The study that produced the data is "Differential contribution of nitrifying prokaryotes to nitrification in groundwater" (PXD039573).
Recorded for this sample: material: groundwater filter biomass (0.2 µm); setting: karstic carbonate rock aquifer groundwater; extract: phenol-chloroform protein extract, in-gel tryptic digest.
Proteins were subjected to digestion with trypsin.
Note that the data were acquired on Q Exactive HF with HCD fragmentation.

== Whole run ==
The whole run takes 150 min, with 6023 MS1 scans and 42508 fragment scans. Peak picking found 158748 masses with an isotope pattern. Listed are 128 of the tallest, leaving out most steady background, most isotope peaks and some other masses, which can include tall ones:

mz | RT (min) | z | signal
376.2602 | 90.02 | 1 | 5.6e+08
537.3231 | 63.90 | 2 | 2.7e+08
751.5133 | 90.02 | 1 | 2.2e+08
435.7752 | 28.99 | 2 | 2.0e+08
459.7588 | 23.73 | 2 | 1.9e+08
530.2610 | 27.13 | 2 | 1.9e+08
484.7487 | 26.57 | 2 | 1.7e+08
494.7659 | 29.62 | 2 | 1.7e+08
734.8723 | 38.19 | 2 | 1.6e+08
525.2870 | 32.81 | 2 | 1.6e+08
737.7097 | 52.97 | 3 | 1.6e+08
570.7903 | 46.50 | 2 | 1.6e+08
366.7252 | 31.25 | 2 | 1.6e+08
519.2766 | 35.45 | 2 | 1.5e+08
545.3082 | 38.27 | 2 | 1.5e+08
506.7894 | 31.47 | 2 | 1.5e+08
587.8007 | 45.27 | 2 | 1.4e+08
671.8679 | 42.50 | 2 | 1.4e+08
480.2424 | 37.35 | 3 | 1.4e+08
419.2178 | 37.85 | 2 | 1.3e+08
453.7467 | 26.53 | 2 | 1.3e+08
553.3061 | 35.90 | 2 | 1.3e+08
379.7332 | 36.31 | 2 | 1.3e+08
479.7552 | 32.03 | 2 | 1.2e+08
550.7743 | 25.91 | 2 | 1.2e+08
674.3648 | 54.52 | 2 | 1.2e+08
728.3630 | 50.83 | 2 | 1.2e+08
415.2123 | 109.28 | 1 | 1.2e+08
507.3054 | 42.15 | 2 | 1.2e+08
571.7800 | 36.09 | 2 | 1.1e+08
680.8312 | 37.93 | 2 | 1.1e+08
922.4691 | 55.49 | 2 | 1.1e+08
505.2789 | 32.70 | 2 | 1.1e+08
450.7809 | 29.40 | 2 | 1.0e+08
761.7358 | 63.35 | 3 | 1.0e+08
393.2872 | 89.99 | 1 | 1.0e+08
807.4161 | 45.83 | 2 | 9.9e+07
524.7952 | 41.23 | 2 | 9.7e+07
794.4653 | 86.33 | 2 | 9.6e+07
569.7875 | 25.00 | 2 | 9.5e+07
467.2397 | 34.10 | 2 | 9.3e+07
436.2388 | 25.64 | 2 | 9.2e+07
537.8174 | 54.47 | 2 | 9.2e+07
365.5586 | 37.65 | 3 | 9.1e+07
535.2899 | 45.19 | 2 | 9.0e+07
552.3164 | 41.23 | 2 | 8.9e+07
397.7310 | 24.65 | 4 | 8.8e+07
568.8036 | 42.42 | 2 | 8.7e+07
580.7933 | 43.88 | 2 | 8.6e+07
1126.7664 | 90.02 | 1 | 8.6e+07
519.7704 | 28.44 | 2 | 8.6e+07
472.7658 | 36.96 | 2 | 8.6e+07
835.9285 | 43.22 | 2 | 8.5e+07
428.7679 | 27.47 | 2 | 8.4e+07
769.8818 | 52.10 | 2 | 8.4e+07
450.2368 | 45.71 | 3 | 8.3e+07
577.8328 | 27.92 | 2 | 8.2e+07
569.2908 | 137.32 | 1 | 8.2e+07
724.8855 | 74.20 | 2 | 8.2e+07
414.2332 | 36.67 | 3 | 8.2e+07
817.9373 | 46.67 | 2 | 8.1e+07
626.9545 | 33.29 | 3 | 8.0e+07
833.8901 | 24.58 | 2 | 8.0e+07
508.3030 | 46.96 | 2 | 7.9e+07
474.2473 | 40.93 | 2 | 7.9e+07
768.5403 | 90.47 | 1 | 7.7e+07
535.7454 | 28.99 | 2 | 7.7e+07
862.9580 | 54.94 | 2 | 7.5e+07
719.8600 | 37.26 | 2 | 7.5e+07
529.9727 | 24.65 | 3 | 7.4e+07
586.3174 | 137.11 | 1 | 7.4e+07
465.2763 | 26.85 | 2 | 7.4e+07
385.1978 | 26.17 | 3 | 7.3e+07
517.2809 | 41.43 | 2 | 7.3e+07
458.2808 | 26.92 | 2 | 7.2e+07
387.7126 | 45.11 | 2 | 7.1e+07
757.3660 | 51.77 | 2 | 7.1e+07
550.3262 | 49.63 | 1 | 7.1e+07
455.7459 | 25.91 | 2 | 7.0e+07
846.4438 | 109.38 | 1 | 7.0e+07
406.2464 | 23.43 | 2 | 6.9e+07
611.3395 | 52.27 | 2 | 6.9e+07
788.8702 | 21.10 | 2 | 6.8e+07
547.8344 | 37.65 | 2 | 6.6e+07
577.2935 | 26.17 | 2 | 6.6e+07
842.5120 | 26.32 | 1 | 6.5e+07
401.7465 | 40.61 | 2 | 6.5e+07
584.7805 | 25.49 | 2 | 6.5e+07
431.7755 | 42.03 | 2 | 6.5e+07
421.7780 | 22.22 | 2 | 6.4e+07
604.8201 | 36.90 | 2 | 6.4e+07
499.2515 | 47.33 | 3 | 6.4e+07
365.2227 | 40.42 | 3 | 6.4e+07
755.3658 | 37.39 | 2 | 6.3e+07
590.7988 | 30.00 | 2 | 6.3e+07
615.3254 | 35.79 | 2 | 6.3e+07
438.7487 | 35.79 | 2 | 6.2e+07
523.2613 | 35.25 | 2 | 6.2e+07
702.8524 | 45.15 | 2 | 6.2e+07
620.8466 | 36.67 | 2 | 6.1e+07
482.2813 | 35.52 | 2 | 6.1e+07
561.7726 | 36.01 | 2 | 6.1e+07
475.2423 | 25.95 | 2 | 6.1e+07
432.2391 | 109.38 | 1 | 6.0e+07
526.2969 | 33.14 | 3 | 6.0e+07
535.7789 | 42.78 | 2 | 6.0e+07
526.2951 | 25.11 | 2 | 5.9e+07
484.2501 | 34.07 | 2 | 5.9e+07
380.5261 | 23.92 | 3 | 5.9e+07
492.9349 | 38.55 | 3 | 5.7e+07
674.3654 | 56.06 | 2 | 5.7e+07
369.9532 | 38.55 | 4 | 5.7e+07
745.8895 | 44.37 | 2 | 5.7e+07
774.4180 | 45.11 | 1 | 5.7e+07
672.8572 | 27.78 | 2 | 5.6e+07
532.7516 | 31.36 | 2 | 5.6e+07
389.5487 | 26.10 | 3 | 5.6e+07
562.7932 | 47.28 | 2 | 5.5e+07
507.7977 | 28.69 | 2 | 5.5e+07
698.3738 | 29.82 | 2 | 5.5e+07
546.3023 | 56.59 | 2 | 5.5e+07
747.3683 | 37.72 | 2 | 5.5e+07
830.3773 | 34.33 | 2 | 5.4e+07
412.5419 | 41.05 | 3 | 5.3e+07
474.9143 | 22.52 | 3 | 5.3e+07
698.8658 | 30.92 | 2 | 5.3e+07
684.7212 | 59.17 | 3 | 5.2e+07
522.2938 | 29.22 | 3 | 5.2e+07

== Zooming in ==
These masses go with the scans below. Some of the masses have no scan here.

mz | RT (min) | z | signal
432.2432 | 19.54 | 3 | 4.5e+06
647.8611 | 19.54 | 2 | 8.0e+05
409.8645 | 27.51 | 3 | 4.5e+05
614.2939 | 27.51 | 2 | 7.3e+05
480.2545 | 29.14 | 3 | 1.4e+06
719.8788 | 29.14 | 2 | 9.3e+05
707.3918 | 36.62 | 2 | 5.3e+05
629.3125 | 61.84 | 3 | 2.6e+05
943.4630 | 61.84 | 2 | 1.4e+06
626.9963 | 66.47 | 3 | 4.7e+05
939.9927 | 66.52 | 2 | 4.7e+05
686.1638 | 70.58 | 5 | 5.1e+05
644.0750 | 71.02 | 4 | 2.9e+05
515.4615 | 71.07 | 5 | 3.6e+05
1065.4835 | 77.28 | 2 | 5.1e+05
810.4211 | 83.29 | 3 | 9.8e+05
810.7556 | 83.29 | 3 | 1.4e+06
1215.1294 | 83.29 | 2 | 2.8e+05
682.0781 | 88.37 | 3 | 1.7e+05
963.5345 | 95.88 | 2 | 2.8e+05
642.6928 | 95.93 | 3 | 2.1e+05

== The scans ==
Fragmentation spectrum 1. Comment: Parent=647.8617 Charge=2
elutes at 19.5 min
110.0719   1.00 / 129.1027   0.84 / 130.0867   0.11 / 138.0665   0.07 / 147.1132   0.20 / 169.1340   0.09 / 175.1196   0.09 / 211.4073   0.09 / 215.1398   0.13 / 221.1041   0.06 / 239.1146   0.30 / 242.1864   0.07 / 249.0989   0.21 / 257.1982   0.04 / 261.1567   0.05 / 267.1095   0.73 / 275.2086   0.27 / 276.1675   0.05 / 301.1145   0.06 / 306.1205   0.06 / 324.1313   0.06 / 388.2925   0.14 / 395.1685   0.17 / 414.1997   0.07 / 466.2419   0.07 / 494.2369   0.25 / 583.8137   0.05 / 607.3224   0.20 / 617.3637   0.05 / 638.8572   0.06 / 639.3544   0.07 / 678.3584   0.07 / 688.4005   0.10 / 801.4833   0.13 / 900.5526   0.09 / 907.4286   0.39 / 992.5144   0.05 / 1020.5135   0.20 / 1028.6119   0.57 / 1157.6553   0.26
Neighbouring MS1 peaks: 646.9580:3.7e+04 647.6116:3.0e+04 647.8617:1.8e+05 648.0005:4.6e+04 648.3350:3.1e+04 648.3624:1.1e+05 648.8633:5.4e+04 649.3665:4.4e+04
Matched peaks:
m/z 110.0719: immonium H
m/z 129.1027: y1-H2O
m/z 267.1095: b2
m/z 1028.6119: y10
m/z 907.4286: b9
m/z 239.1146: a2
m/z 275.2086: y2
m/z 1157.6553: y11
m/z 494.2369: b5
m/z 249.0989: b2-H2O
m/z 1020.5135: b10
m/z 147.1132: y1
m/z 607.3224: b6
m/z 395.1685: b4
m/z 388.2925: y3
m/z 801.4833: y7
m/z 130.0867: y1-NH3
m/z 688.4005: y6
m/z 900.5526: y8
m/z 639.3544: prec-H2O++ isotope
m/z 678.3584: b7
m/z 414.1997: internal IAND
m/z 242.1864: internal IK
m/z 466.2419: a5
m/z 638.8572: prec-H2O++
m/z 301.1145: internal AND
m/z 324.1313: b3
m/z 306.1205: b3-H2O
m/z 992.5144: a10
m/z 617.3637: y5
m/z 257.1982: y2-H2O
Possible peptides:
- HEGAVIANDIKK, probability 99%

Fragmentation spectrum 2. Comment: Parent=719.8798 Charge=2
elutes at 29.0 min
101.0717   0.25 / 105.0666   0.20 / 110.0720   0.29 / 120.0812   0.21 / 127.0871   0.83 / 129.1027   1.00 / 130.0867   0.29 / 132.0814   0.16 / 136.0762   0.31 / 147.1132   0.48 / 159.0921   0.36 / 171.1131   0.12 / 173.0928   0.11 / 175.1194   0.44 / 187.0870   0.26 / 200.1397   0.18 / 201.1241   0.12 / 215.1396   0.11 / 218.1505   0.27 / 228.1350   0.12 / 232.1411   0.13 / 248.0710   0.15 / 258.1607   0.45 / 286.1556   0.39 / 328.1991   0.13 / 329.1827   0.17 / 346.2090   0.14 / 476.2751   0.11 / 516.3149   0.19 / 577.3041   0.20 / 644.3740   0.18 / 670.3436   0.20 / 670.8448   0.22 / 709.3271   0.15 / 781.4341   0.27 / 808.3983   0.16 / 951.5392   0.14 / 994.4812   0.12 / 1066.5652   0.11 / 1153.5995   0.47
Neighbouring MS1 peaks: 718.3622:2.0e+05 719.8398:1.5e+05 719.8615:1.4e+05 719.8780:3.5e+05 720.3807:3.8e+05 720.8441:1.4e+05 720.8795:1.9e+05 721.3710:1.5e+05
Matched peaks:
m/z 129.1027: y1-H2O
m/z 147.1132: y1
m/z 1153.5995: y11
m/z 258.1607: a2
m/z 286.1556: b2
m/z 159.0921: immonium W
m/z 110.0720: immonium H
m/z 130.0867: y1-NH3
m/z 781.4341: y7
m/z 218.1505: y2
m/z 101.0717: immonium Q
m/z 670.8448: y12++ isotope
m/z 577.3041: y11++
m/z 670.3436: y12++
m/z 516.3149: y5
m/z 644.3740: y6
m/z 200.1397: y2-H2O
m/z 329.1827: y3-NH3
m/z 346.2090: y3
m/z 951.5392: y9
m/z 328.1991: y3-H2O
m/z 228.1350: internal VQ
m/z 201.1241: y2-NH3
m/z 171.1131: internal GL
m/z 994.4812: b9
m/z 476.2751: y9++
m/z 1066.5652: y10
Possible peptides:
- VWSDGLHQAVQAK, probability 99%

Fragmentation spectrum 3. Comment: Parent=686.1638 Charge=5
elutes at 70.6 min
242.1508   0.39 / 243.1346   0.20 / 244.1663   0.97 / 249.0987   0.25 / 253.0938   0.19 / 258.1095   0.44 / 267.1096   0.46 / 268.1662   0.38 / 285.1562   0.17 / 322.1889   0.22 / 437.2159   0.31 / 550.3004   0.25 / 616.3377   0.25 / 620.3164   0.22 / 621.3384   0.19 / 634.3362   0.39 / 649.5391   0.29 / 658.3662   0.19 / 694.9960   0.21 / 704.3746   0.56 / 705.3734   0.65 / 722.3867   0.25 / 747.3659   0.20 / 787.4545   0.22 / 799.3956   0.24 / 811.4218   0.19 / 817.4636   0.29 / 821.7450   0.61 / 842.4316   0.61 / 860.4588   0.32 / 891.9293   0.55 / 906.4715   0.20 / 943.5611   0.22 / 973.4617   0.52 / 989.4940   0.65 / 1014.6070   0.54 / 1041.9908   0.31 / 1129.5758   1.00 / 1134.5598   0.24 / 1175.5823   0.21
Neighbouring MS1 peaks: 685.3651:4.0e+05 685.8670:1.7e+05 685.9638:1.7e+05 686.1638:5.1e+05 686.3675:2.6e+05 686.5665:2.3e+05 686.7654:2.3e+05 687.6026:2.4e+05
Matched peaks:
m/z 705.3734: y6
m/z 989.4940: y8
m/z 842.4316: y7
m/z 821.7450: y21+++
m/z 704.3746: b7-H2O
m/z 891.9293: y15++
m/z 973.4617: y16++
m/z 634.3362: y5
m/z 268.1662: internal PVA
m/z 437.2159: b4
m/z 1041.9908: y17++
m/z 817.4636: b8-H2O
m/z 722.3867: b7
m/z 550.3004: b5
m/z 322.1889: b3
m/z 1175.5823: y9
m/z 694.9960: y17+++
m/z 621.3384: b6
m/z 253.0938: internal HD
m/z 285.1562: internal GIN
Possible peptides:
- LAHDIATIKPVAIHYGEGINHWFHATLMNR as its M+1 isotope, probability 90%

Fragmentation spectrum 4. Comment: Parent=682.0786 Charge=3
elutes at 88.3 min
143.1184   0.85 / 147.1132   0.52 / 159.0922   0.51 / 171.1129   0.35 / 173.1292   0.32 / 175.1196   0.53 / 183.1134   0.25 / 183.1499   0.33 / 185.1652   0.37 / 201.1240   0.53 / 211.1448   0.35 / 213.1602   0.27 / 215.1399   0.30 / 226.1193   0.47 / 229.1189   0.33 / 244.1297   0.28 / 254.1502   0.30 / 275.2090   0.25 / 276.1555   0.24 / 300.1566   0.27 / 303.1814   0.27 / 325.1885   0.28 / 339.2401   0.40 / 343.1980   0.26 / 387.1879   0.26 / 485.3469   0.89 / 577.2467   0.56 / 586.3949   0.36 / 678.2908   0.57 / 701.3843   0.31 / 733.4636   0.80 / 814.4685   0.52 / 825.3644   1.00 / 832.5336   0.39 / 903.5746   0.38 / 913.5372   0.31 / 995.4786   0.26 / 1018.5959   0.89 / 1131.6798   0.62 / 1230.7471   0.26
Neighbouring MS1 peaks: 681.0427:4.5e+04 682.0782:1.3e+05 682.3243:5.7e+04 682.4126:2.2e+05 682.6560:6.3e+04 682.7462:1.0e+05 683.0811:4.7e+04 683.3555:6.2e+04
Matched peaks:
m/z 1018.5959: y9
m/z 485.3469: y4
m/z 143.1184: internal IG-CO
m/z 733.4636: y6
m/z 1131.6798: y10
m/z 201.1240: internal SI
m/z 814.4685: b8
m/z 147.1132: y1
m/z 226.1193: b2-H2O
m/z 339.2401: internal PIK
m/z 832.5336: y7
m/z 903.5746: y8
m/z 185.1652: internal IV-CO
m/z 586.3949: y5
m/z 211.1448: internal PI
m/z 171.1129: internal IG
m/z 183.1499: internal PI-CO
m/z 229.1189: internal LD
m/z 173.1292: internal SI-CO
m/z 701.3843: b7
m/z 913.5372: b9
m/z 215.1399: internal TI
m/z 325.1885: b3-H2O
m/z 244.1297: b2
m/z 300.1566: internal LDA
m/z 213.1602: internal IV
m/z 1230.7471: y11
m/z 343.1980: b3
m/z 183.1134: internal SI-H2O
m/z 275.2090: y2
Possible peptides:
- DKVSIGTIVLDAVFTPIKK, probability 99%

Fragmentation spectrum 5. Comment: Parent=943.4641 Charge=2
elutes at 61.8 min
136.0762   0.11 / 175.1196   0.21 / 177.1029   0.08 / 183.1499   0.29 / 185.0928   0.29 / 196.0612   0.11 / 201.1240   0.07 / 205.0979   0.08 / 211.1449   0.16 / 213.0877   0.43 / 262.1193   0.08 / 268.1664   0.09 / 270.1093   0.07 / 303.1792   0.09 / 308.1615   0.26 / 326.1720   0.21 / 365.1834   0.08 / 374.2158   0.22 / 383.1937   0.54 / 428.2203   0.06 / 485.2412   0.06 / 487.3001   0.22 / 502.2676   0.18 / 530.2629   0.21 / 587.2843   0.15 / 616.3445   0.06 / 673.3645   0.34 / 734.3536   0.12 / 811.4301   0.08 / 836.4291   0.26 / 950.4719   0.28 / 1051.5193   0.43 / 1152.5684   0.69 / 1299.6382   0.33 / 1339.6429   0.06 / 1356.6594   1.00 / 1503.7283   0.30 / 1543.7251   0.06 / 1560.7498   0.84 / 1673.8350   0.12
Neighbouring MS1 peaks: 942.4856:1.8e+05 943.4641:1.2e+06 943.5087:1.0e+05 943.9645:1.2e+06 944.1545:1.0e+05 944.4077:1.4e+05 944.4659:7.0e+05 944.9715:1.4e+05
Matched peaks:
m/z 1356.6594: y12
m/z 1560.7498: y14
m/z 1152.5684: y10
m/z 383.1937: b4
m/z 1051.5193: y9
m/z 213.0877: b2
m/z 673.3645: y6
m/z 1299.6382: y11
m/z 1503.7283: y13
m/z 185.0928: a2
m/z 183.1499: internal PI-CO
m/z 950.4719: y8
m/z 308.1615: b3-H2O
m/z 836.4291: y7
m/z 374.2158: y3
m/z 487.3001: y4
m/z 326.1720: b3
m/z 175.1196: y1
m/z 530.2629: b5
m/z 502.2676: a5
m/z 211.1449: internal PI
m/z 587.2843: b6
m/z 1673.8350: y15
m/z 734.3536: b7
m/z 136.0762: immonium Y
m/z 268.1664: internal PIG
m/z 303.1792: y2
m/z 365.1834: b4-H2O
m/z 205.0979: internal GF
m/z 262.1193: internal GFG
m/z 177.1029: internal GF-CO
m/z 616.3445: y5
m/z 1543.7251: y14-NH3
m/z 1339.6429: y12-NH3
Possible peptides:
- DPIGFGFTTNYGEIAQR, probability 99%

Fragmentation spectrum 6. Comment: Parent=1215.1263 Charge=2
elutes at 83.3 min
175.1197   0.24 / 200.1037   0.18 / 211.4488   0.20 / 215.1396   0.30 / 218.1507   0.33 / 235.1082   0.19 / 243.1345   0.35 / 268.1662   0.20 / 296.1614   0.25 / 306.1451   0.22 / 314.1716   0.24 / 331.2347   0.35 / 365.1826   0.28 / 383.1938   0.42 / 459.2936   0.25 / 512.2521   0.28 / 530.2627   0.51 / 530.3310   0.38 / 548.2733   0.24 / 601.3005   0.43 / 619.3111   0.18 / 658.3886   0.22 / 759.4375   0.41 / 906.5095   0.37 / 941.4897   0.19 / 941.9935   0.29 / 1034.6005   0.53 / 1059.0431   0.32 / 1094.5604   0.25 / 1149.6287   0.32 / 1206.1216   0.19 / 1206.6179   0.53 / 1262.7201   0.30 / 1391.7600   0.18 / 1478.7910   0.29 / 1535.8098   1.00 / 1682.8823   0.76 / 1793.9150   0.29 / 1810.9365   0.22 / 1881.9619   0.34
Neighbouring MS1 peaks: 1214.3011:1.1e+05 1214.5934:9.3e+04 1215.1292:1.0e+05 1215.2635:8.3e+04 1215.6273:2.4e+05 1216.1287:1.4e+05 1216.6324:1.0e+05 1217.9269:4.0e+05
Matched peaks:
m/z 1535.8098: y14
m/z 1682.8823: y15
m/z 1034.6005: y9
m/z 1206.6179: prec-NH3++
m/z 530.2627: b5-H2O
m/z 601.3005: b6-H2O
m/z 383.1938: b4-H2O
m/z 759.4375: y7
m/z 530.3310: y5
m/z 906.5095: y8
m/z 331.2347: y3
m/z 243.1345: b2
m/z 1881.9619: y17
m/z 218.1507: y2
m/z 1149.6287: y10
m/z 215.1396: a2
m/z 1262.7201: y11
m/z 941.9935: y17++ isotope
m/z 1793.9150: y16-NH3
m/z 1478.7910: y13
m/z 459.2936: y4
m/z 296.1614: b3-H2O
m/z 314.1716: b3
m/z 548.2733: b5
m/z 658.3886: y6
m/z 1810.9365: y16
m/z 306.1451: internal ASF
m/z 941.4897: y17++
m/z 235.1082: internal SF
m/z 1206.1216: prec-H2O++
m/z 619.3111: b6
m/z 200.1037: internal AQ
m/z 1391.7600: y12
Possible peptides:
- ELASFAQFGSELDKFTQAQLAK, probability 99%

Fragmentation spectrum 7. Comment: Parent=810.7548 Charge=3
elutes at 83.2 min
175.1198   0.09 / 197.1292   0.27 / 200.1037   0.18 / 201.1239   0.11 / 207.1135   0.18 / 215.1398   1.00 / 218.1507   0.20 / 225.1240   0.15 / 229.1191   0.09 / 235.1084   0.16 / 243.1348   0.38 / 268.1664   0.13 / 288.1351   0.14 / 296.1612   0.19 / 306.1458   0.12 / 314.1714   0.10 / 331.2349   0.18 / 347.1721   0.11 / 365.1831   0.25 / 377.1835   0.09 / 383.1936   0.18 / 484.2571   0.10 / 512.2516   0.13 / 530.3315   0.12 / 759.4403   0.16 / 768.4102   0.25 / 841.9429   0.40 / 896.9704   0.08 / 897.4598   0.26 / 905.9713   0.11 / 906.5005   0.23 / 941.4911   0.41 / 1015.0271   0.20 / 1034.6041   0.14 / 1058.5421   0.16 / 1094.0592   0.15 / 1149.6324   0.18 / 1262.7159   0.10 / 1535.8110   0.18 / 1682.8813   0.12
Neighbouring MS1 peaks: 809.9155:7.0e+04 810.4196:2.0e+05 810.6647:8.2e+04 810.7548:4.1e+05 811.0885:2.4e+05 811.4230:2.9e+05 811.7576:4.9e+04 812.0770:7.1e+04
Matched peaks:
m/z 215.1398: a2
m/z 941.4911: y17++
m/z 841.9429: y15++
m/z 243.1348: b2
m/z 897.4598: y16-NH3++
m/z 768.4102: y14++
m/z 906.5005: y8
m/z 218.1507: y2
m/z 1015.0271: y18++
m/z 296.1612: b3-H2O
m/z 383.1936: b4-H2O
m/z 331.2349: y3
m/z 207.1135: internal SF-CO
m/z 1535.8110: y14
m/z 200.1037: internal AQ
m/z 1149.6324: y10
m/z 235.1084: internal SF
m/z 1058.5421: y19++
m/z 759.4403: y7
m/z 1094.0592: y20++
m/z 225.1240: b2-H2O
m/z 288.1351: internal ASF-H2O
m/z 1034.6041: y9
m/z 306.1458: internal ASF
m/z 1682.8813: y15
m/z 530.3315: y5
m/z 347.1721: internal FAQ
m/z 201.1239: y2-NH3
m/z 905.9713: y16++
m/z 1262.7159: y11
m/z 314.1714: b3
m/z 229.1191: internal LD
m/z 377.1835: internal FTQ
m/z 896.9704: y16-H2O++
Possible peptides:
- ELASFAQFGSELDKFTQAQLAK as its M+1 isotope, probability 99%

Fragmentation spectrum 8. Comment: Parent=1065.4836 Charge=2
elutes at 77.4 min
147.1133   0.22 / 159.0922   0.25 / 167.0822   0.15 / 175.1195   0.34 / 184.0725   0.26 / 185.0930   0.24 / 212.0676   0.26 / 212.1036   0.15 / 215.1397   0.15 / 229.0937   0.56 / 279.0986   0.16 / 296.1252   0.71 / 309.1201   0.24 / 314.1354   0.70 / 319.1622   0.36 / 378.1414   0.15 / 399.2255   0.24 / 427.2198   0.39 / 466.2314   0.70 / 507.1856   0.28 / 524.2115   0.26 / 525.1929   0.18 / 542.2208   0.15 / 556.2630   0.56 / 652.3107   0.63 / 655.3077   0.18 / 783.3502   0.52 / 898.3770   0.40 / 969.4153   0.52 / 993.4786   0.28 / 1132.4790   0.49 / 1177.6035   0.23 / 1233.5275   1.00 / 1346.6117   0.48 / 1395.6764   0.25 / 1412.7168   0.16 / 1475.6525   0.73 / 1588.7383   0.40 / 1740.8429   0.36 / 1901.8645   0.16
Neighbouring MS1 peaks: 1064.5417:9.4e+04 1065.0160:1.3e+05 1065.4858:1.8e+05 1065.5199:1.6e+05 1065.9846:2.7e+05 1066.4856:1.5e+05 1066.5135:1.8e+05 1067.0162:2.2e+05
Matched peaks:
m/z 1233.5275: y10
m/z 1475.6525: y12
m/z 296.1252: internal PSE-H2O
m/z 466.2314: y4
m/z 314.1354: internal PSE
m/z 652.3107: y5
m/z 556.2630: internal PSEIE
m/z 229.0937: b2
m/z 969.4153: y8
m/z 783.3502: y6
m/z 1132.4790: y9
m/z 1346.6117: y11
m/z 898.3770: y7
m/z 1588.7383: y13
m/z 427.2198: internal PSEI
m/z 319.1622: y3
m/z 212.0676: b2-NH3
m/z 524.2115: b5-H2O
m/z 159.0922: immonium W
m/z 185.0930: internal PS
m/z 309.1201: b3-NH3
m/z 147.1133: y1
m/z 655.3077: b6
m/z 525.1929: b5-NH3
m/z 1901.8645: y16
m/z 212.1036: internal NP
m/z 167.0822: internal PS-H2O
m/z 542.2208: b5
m/z 215.1397: internal IT
Possible peptides:
- NNPSEIEITYADMWFGDK, probability 99%

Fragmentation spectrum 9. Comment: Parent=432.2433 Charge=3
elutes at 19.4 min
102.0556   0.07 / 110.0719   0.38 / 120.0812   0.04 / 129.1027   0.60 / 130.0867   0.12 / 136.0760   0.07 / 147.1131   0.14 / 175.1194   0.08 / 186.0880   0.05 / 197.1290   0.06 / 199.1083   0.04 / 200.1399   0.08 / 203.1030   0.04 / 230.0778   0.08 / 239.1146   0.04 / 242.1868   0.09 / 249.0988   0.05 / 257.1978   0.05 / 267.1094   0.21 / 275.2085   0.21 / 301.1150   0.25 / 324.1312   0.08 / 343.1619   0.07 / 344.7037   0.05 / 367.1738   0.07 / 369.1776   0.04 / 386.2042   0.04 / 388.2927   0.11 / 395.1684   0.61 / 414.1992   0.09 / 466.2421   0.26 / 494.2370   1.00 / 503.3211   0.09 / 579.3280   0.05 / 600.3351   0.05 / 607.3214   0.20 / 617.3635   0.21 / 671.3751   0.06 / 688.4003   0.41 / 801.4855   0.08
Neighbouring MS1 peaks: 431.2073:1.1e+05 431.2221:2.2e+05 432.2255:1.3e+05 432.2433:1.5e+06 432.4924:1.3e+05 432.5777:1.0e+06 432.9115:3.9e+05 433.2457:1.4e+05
The same neutral mass as scan 1, at another charge and at about the same time. The peaks in common include that scan's b5, b6, y1, y2, y3, y5, y6 and y7.
Matched peaks:
m/z 494.2370: b5
m/z 395.1684: b4
m/z 129.1027: y1-H2O
m/z 688.4003: y6
m/z 110.0719: immonium H
m/z 466.2421: a5
m/z 301.1150: internal AND
m/z 275.2085: y2
m/z 267.1094: b2
m/z 617.3635: y5
m/z 607.3214: b6
m/z 147.1131: y1
m/z 130.0867: y1-NH3
m/z 388.2927: y3
m/z 414.1992: internal IAND
m/z 242.1868: internal IK
m/z 503.3211: y4
m/z 230.0778: internal ND
m/z 324.1312: b3
m/z 801.4855: y7
m/z 367.1738: a4
m/z 102.0556: immonium E
m/z 343.1619: internal NDI
m/z 671.3751: y6-NH3
m/z 249.0988: b2-H2O
m/z 257.1978: y2-H2O
m/z 600.3351: y5-NH3
m/z 186.0880: internal AN
m/z 579.3280: y11++
m/z 344.7037: y6++
m/z 239.1146: a2
Possible peptides:
- HEGAVIANDIKK, probability 99%

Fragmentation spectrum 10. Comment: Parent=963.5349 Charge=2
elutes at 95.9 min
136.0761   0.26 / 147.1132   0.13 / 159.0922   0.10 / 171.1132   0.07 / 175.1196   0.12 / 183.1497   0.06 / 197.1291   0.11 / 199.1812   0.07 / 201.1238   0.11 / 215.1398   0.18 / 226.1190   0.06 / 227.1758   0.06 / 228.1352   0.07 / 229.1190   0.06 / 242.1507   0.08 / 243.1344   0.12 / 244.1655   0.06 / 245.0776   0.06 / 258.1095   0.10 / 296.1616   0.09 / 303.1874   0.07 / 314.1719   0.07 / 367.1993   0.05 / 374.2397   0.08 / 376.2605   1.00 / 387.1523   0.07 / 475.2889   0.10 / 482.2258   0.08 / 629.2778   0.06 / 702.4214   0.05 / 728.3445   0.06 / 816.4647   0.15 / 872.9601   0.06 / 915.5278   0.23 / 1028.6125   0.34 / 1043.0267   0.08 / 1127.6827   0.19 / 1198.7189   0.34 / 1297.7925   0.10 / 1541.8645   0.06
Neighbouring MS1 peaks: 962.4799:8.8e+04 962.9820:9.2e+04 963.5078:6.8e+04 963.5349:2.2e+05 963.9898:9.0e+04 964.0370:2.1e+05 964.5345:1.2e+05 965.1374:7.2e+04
Matched peaks:
m/z 1198.7189: y12
m/z 1028.6125: y10
m/z 915.5278: y9
m/z 1127.6827: y11
m/z 215.1398: a2
m/z 816.4647: y8
m/z 147.1132: y1
m/z 243.1344: b2
m/z 201.1238: internal EV-CO
m/z 475.2889: y5
m/z 258.1095: internal AAD
m/z 1297.7925: y13
m/z 296.1616: b3-H2O
m/z 482.2258: b5-H2O
m/z 374.2397: y4
m/z 314.1719: b3
m/z 228.1352: internal NL
m/z 171.1132: internal VA
m/z 387.1523: internal AADE
m/z 245.0776: internal DE
m/z 728.3445: b7
m/z 629.2778: b6
m/z 229.1190: internal EV
m/z 1541.8645: y15
m/z 702.4214: y7
m/z 367.1993: b4-H2O
Possible peptides:
- EIAADEVAVIVNNLTGGIK, probability 99%

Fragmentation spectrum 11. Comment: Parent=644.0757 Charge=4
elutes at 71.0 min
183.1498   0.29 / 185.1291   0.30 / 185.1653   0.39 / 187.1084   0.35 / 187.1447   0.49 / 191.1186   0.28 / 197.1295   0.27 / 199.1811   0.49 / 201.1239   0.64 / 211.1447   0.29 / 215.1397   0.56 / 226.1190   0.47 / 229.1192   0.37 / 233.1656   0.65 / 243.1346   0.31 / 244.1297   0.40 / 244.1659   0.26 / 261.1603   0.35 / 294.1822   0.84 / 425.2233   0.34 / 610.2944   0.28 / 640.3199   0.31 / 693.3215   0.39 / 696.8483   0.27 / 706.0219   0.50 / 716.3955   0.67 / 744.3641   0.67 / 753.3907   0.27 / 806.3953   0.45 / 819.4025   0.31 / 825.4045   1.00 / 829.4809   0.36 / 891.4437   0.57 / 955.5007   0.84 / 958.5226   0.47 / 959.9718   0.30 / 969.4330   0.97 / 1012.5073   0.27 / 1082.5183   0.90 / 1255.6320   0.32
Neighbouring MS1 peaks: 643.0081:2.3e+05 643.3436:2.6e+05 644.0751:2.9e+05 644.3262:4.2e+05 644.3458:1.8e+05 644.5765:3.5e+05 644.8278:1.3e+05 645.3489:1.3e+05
Matched peaks:
m/z 825.4045: y22+++
m/z 969.4330: y7
m/z 1082.5183: y8
m/z 294.1822: y2
m/z 744.3641: y19+++
m/z 706.0219: y18+++
m/z 226.1190: b3-H2O
m/z 806.3953: y21+++
m/z 244.1297: b3
m/z 693.3215: y5
m/z 425.2233: y3
m/z 610.2944: y9++
Possible peptides:
- VGSVDERPGITGVSHLFEHMMFK, probability 99%

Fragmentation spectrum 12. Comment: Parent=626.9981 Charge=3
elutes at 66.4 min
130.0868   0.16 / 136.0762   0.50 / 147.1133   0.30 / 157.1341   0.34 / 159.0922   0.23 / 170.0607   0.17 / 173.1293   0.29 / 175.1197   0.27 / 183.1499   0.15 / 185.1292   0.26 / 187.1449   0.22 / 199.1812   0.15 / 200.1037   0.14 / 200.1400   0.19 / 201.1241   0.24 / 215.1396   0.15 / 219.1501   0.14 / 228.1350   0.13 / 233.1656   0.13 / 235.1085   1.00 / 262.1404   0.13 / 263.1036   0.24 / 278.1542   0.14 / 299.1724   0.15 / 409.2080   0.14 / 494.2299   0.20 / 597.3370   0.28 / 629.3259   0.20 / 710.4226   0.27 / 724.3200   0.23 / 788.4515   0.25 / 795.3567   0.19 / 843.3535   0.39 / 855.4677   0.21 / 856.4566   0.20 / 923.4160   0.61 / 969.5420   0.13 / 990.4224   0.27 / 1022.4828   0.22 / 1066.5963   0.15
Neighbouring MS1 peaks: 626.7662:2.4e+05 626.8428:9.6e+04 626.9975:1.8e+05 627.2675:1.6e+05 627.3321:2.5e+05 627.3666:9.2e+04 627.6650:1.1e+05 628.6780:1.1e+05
Matched peaks:
m/z 923.4160: y9
m/z 157.1341: a2
m/z 147.1133: y1
m/z 597.3370: b7
m/z 710.4226: b8
m/z 185.1292: b2
m/z 724.3200: y6
m/z 1022.4828: y10
m/z 494.2299: y4
m/z 795.3567: y7
m/z 130.0868: y1-NH3
m/z 299.1724: b4
m/z 278.1542: y2
m/z 200.1037: internal GAA
m/z 228.1350: internal GVA
Possible peptides:
- LAGGVAQIFVGAATESEMK, probability 99%

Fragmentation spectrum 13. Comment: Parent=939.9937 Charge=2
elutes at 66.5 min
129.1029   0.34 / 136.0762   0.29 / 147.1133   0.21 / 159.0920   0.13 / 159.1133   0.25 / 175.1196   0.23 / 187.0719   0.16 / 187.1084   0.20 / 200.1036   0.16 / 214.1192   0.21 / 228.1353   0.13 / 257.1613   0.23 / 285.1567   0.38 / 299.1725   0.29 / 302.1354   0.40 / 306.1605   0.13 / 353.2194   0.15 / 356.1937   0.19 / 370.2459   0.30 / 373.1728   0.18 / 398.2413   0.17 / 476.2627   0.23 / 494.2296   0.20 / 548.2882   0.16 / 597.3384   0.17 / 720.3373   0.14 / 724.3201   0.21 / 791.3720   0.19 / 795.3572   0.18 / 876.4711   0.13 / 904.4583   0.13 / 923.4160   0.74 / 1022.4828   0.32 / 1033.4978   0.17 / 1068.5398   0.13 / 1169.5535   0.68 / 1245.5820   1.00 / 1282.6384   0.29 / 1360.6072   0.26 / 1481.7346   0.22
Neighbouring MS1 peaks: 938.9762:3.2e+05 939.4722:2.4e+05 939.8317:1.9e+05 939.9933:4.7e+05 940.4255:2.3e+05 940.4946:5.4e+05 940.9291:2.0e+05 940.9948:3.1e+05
Same neutral mass as scan 12, in a different charge state and at about the same time. Recurring here: scan 12's b4, b7, y1, y4, y6, y7, y9 and y10.
Matched peaks:
m/z 923.4160: y9
m/z 1169.5535: y11
m/z 302.1354: internal ATE
m/z 285.1567: internal AGGV
m/z 129.1029: y1-H2O
m/z 1022.4828: y10
m/z 370.2459: a5
m/z 1282.6384: y12
m/z 299.1725: b4
m/z 1481.7346: y14
m/z 214.1192: internal GGV
m/z 147.1133: y1
m/z 724.3201: y6
m/z 494.2296: y4
m/z 356.1937: internal GVAQ
m/z 373.1728: internal AATE
m/z 795.3572: y7
m/z 597.3384: b7
m/z 398.2413: b5
m/z 200.1036: internal GAA
m/z 228.1353: internal GVA
Possible peptides:
- LAGGVAQIFVGAATESEMK, probability 99%

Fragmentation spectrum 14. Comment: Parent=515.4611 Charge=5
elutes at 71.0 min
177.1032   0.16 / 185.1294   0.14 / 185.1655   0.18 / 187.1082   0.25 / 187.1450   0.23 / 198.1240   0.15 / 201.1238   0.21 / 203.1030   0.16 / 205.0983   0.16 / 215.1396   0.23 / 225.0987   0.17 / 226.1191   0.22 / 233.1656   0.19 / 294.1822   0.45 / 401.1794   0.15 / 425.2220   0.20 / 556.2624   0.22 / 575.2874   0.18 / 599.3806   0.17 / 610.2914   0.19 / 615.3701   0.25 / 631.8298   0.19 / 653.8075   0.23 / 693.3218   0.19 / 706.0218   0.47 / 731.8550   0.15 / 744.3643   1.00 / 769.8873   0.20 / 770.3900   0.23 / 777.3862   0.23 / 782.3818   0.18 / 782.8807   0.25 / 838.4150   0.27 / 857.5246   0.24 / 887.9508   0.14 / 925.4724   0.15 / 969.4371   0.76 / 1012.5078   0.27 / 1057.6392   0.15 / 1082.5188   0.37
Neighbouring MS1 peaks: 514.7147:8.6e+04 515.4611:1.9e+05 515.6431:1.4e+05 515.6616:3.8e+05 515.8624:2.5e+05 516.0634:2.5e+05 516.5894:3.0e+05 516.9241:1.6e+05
Same neutral mass as scan 11, in a different charge state and at about the same time. The peaks in common include that scan's y2, y3, y5, y7, y8, y9++, y18+++ and y19+++.
Matched peaks:
m/z 744.3643: y19+++
m/z 969.4371: y7
m/z 706.0218: y18+++
m/z 294.1822: y2
m/z 1082.5188: y8
m/z 187.1082: internal SV
m/z 782.8807: y13++ isotope
m/z 215.1396: internal IT
m/z 777.3862: y20+++
m/z 187.1450: internal IT-CO
m/z 653.8075: y10++
m/z 226.1191: b3-H2O
m/z 556.2624: y4
m/z 425.2220: y3
m/z 693.3218: y5
m/z 610.2914: y9++
m/z 782.3818: y13++
m/z 225.0987: internal SH
m/z 731.8550: y12++
m/z 401.1794: internal DER
Possible peptides:
- VGSVDERPGITGVSHLFEHMMFK, probability 99%

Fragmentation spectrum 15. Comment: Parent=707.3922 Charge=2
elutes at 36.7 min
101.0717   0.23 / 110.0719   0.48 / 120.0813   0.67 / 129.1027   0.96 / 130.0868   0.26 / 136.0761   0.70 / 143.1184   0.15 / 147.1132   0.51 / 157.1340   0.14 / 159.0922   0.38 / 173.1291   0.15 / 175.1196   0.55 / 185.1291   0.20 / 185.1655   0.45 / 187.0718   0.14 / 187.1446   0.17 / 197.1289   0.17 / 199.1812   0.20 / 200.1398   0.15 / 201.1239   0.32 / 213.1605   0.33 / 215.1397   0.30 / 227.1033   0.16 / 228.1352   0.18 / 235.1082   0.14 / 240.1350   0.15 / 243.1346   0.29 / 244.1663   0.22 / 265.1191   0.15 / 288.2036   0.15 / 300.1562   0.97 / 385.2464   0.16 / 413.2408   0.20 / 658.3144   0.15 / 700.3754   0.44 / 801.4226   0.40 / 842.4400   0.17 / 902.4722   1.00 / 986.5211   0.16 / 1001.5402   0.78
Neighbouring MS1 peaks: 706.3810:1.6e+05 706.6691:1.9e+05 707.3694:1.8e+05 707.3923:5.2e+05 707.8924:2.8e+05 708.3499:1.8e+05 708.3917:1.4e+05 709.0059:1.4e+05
Matched peaks: -
Possible peptides: no confident match

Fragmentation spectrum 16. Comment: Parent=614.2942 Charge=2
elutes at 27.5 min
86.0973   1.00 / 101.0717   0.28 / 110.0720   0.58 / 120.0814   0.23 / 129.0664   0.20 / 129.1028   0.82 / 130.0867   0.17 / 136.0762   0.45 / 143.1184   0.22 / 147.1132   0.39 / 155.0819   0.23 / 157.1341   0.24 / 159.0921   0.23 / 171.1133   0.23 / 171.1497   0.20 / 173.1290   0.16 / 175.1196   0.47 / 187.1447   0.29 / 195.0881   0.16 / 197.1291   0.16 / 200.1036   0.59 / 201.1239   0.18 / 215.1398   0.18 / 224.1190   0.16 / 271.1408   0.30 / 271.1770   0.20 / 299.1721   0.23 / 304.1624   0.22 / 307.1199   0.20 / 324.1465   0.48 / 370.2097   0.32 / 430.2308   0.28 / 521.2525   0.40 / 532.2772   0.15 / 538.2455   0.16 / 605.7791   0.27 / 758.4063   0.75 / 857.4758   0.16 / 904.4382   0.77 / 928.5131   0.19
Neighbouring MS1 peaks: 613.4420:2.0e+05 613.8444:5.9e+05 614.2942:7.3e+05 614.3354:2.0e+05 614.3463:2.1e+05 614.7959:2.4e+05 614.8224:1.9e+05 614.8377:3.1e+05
Matched peaks:
m/z 86.0973: immonium L/I
m/z 904.4382: y8
m/z 110.0720: immonium H
m/z 324.1465: b2
m/z 175.1196: y1
m/z 521.2525: y9++
m/z 605.7791: prec-NH3++
m/z 159.0921: immonium W
m/z 304.1624: y2
m/z 532.2772: y4
Possible peptides:
- WHGLSDVEER, probability 85%
- another sequence or form, probability 15%

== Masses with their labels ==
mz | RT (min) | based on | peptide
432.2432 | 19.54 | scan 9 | HEGAVIANDIKK
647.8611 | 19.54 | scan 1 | HEGAVIANDIKK
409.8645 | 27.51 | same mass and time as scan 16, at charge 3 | WHGLSDVEER
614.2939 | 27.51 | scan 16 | WHGLSDVEER
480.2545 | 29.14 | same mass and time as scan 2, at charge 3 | VWSDGLHQAVQAK
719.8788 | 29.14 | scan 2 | VWSDGLHQAVQAK
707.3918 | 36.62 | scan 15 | no label
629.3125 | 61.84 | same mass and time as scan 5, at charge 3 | DPIGFGFTTNYGEIAQR
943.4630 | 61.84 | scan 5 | DPIGFGFTTNYGEIAQR
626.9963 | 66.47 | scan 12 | LAGGVAQIFVGAATESEMK
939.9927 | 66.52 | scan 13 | LAGGVAQIFVGAATESEMK
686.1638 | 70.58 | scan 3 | LAHDIATIKPVAIHYGEGINHWFHATLMNR as its M+1 isotope
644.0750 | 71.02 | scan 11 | VGSVDERPGITGVSHLFEHMMFK
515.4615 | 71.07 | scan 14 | VGSVDERPGITGVSHLFEHMMFK
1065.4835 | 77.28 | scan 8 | NNPSEIEITYADMWFGDK
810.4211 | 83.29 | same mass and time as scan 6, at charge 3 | ELASFAQFGSELDKFTQAQLAK
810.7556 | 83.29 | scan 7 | ELASFAQFGSELDKFTQAQLAK as its M+1 isotope
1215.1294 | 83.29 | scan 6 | ELASFAQFGSELDKFTQAQLAK
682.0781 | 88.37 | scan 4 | DKVSIGTIVLDAVFTPIKK
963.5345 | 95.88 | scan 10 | EIAADEVAVIVNNLTGGIK
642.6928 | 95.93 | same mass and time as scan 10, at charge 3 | EIAADEVAVIVNNLTGGIK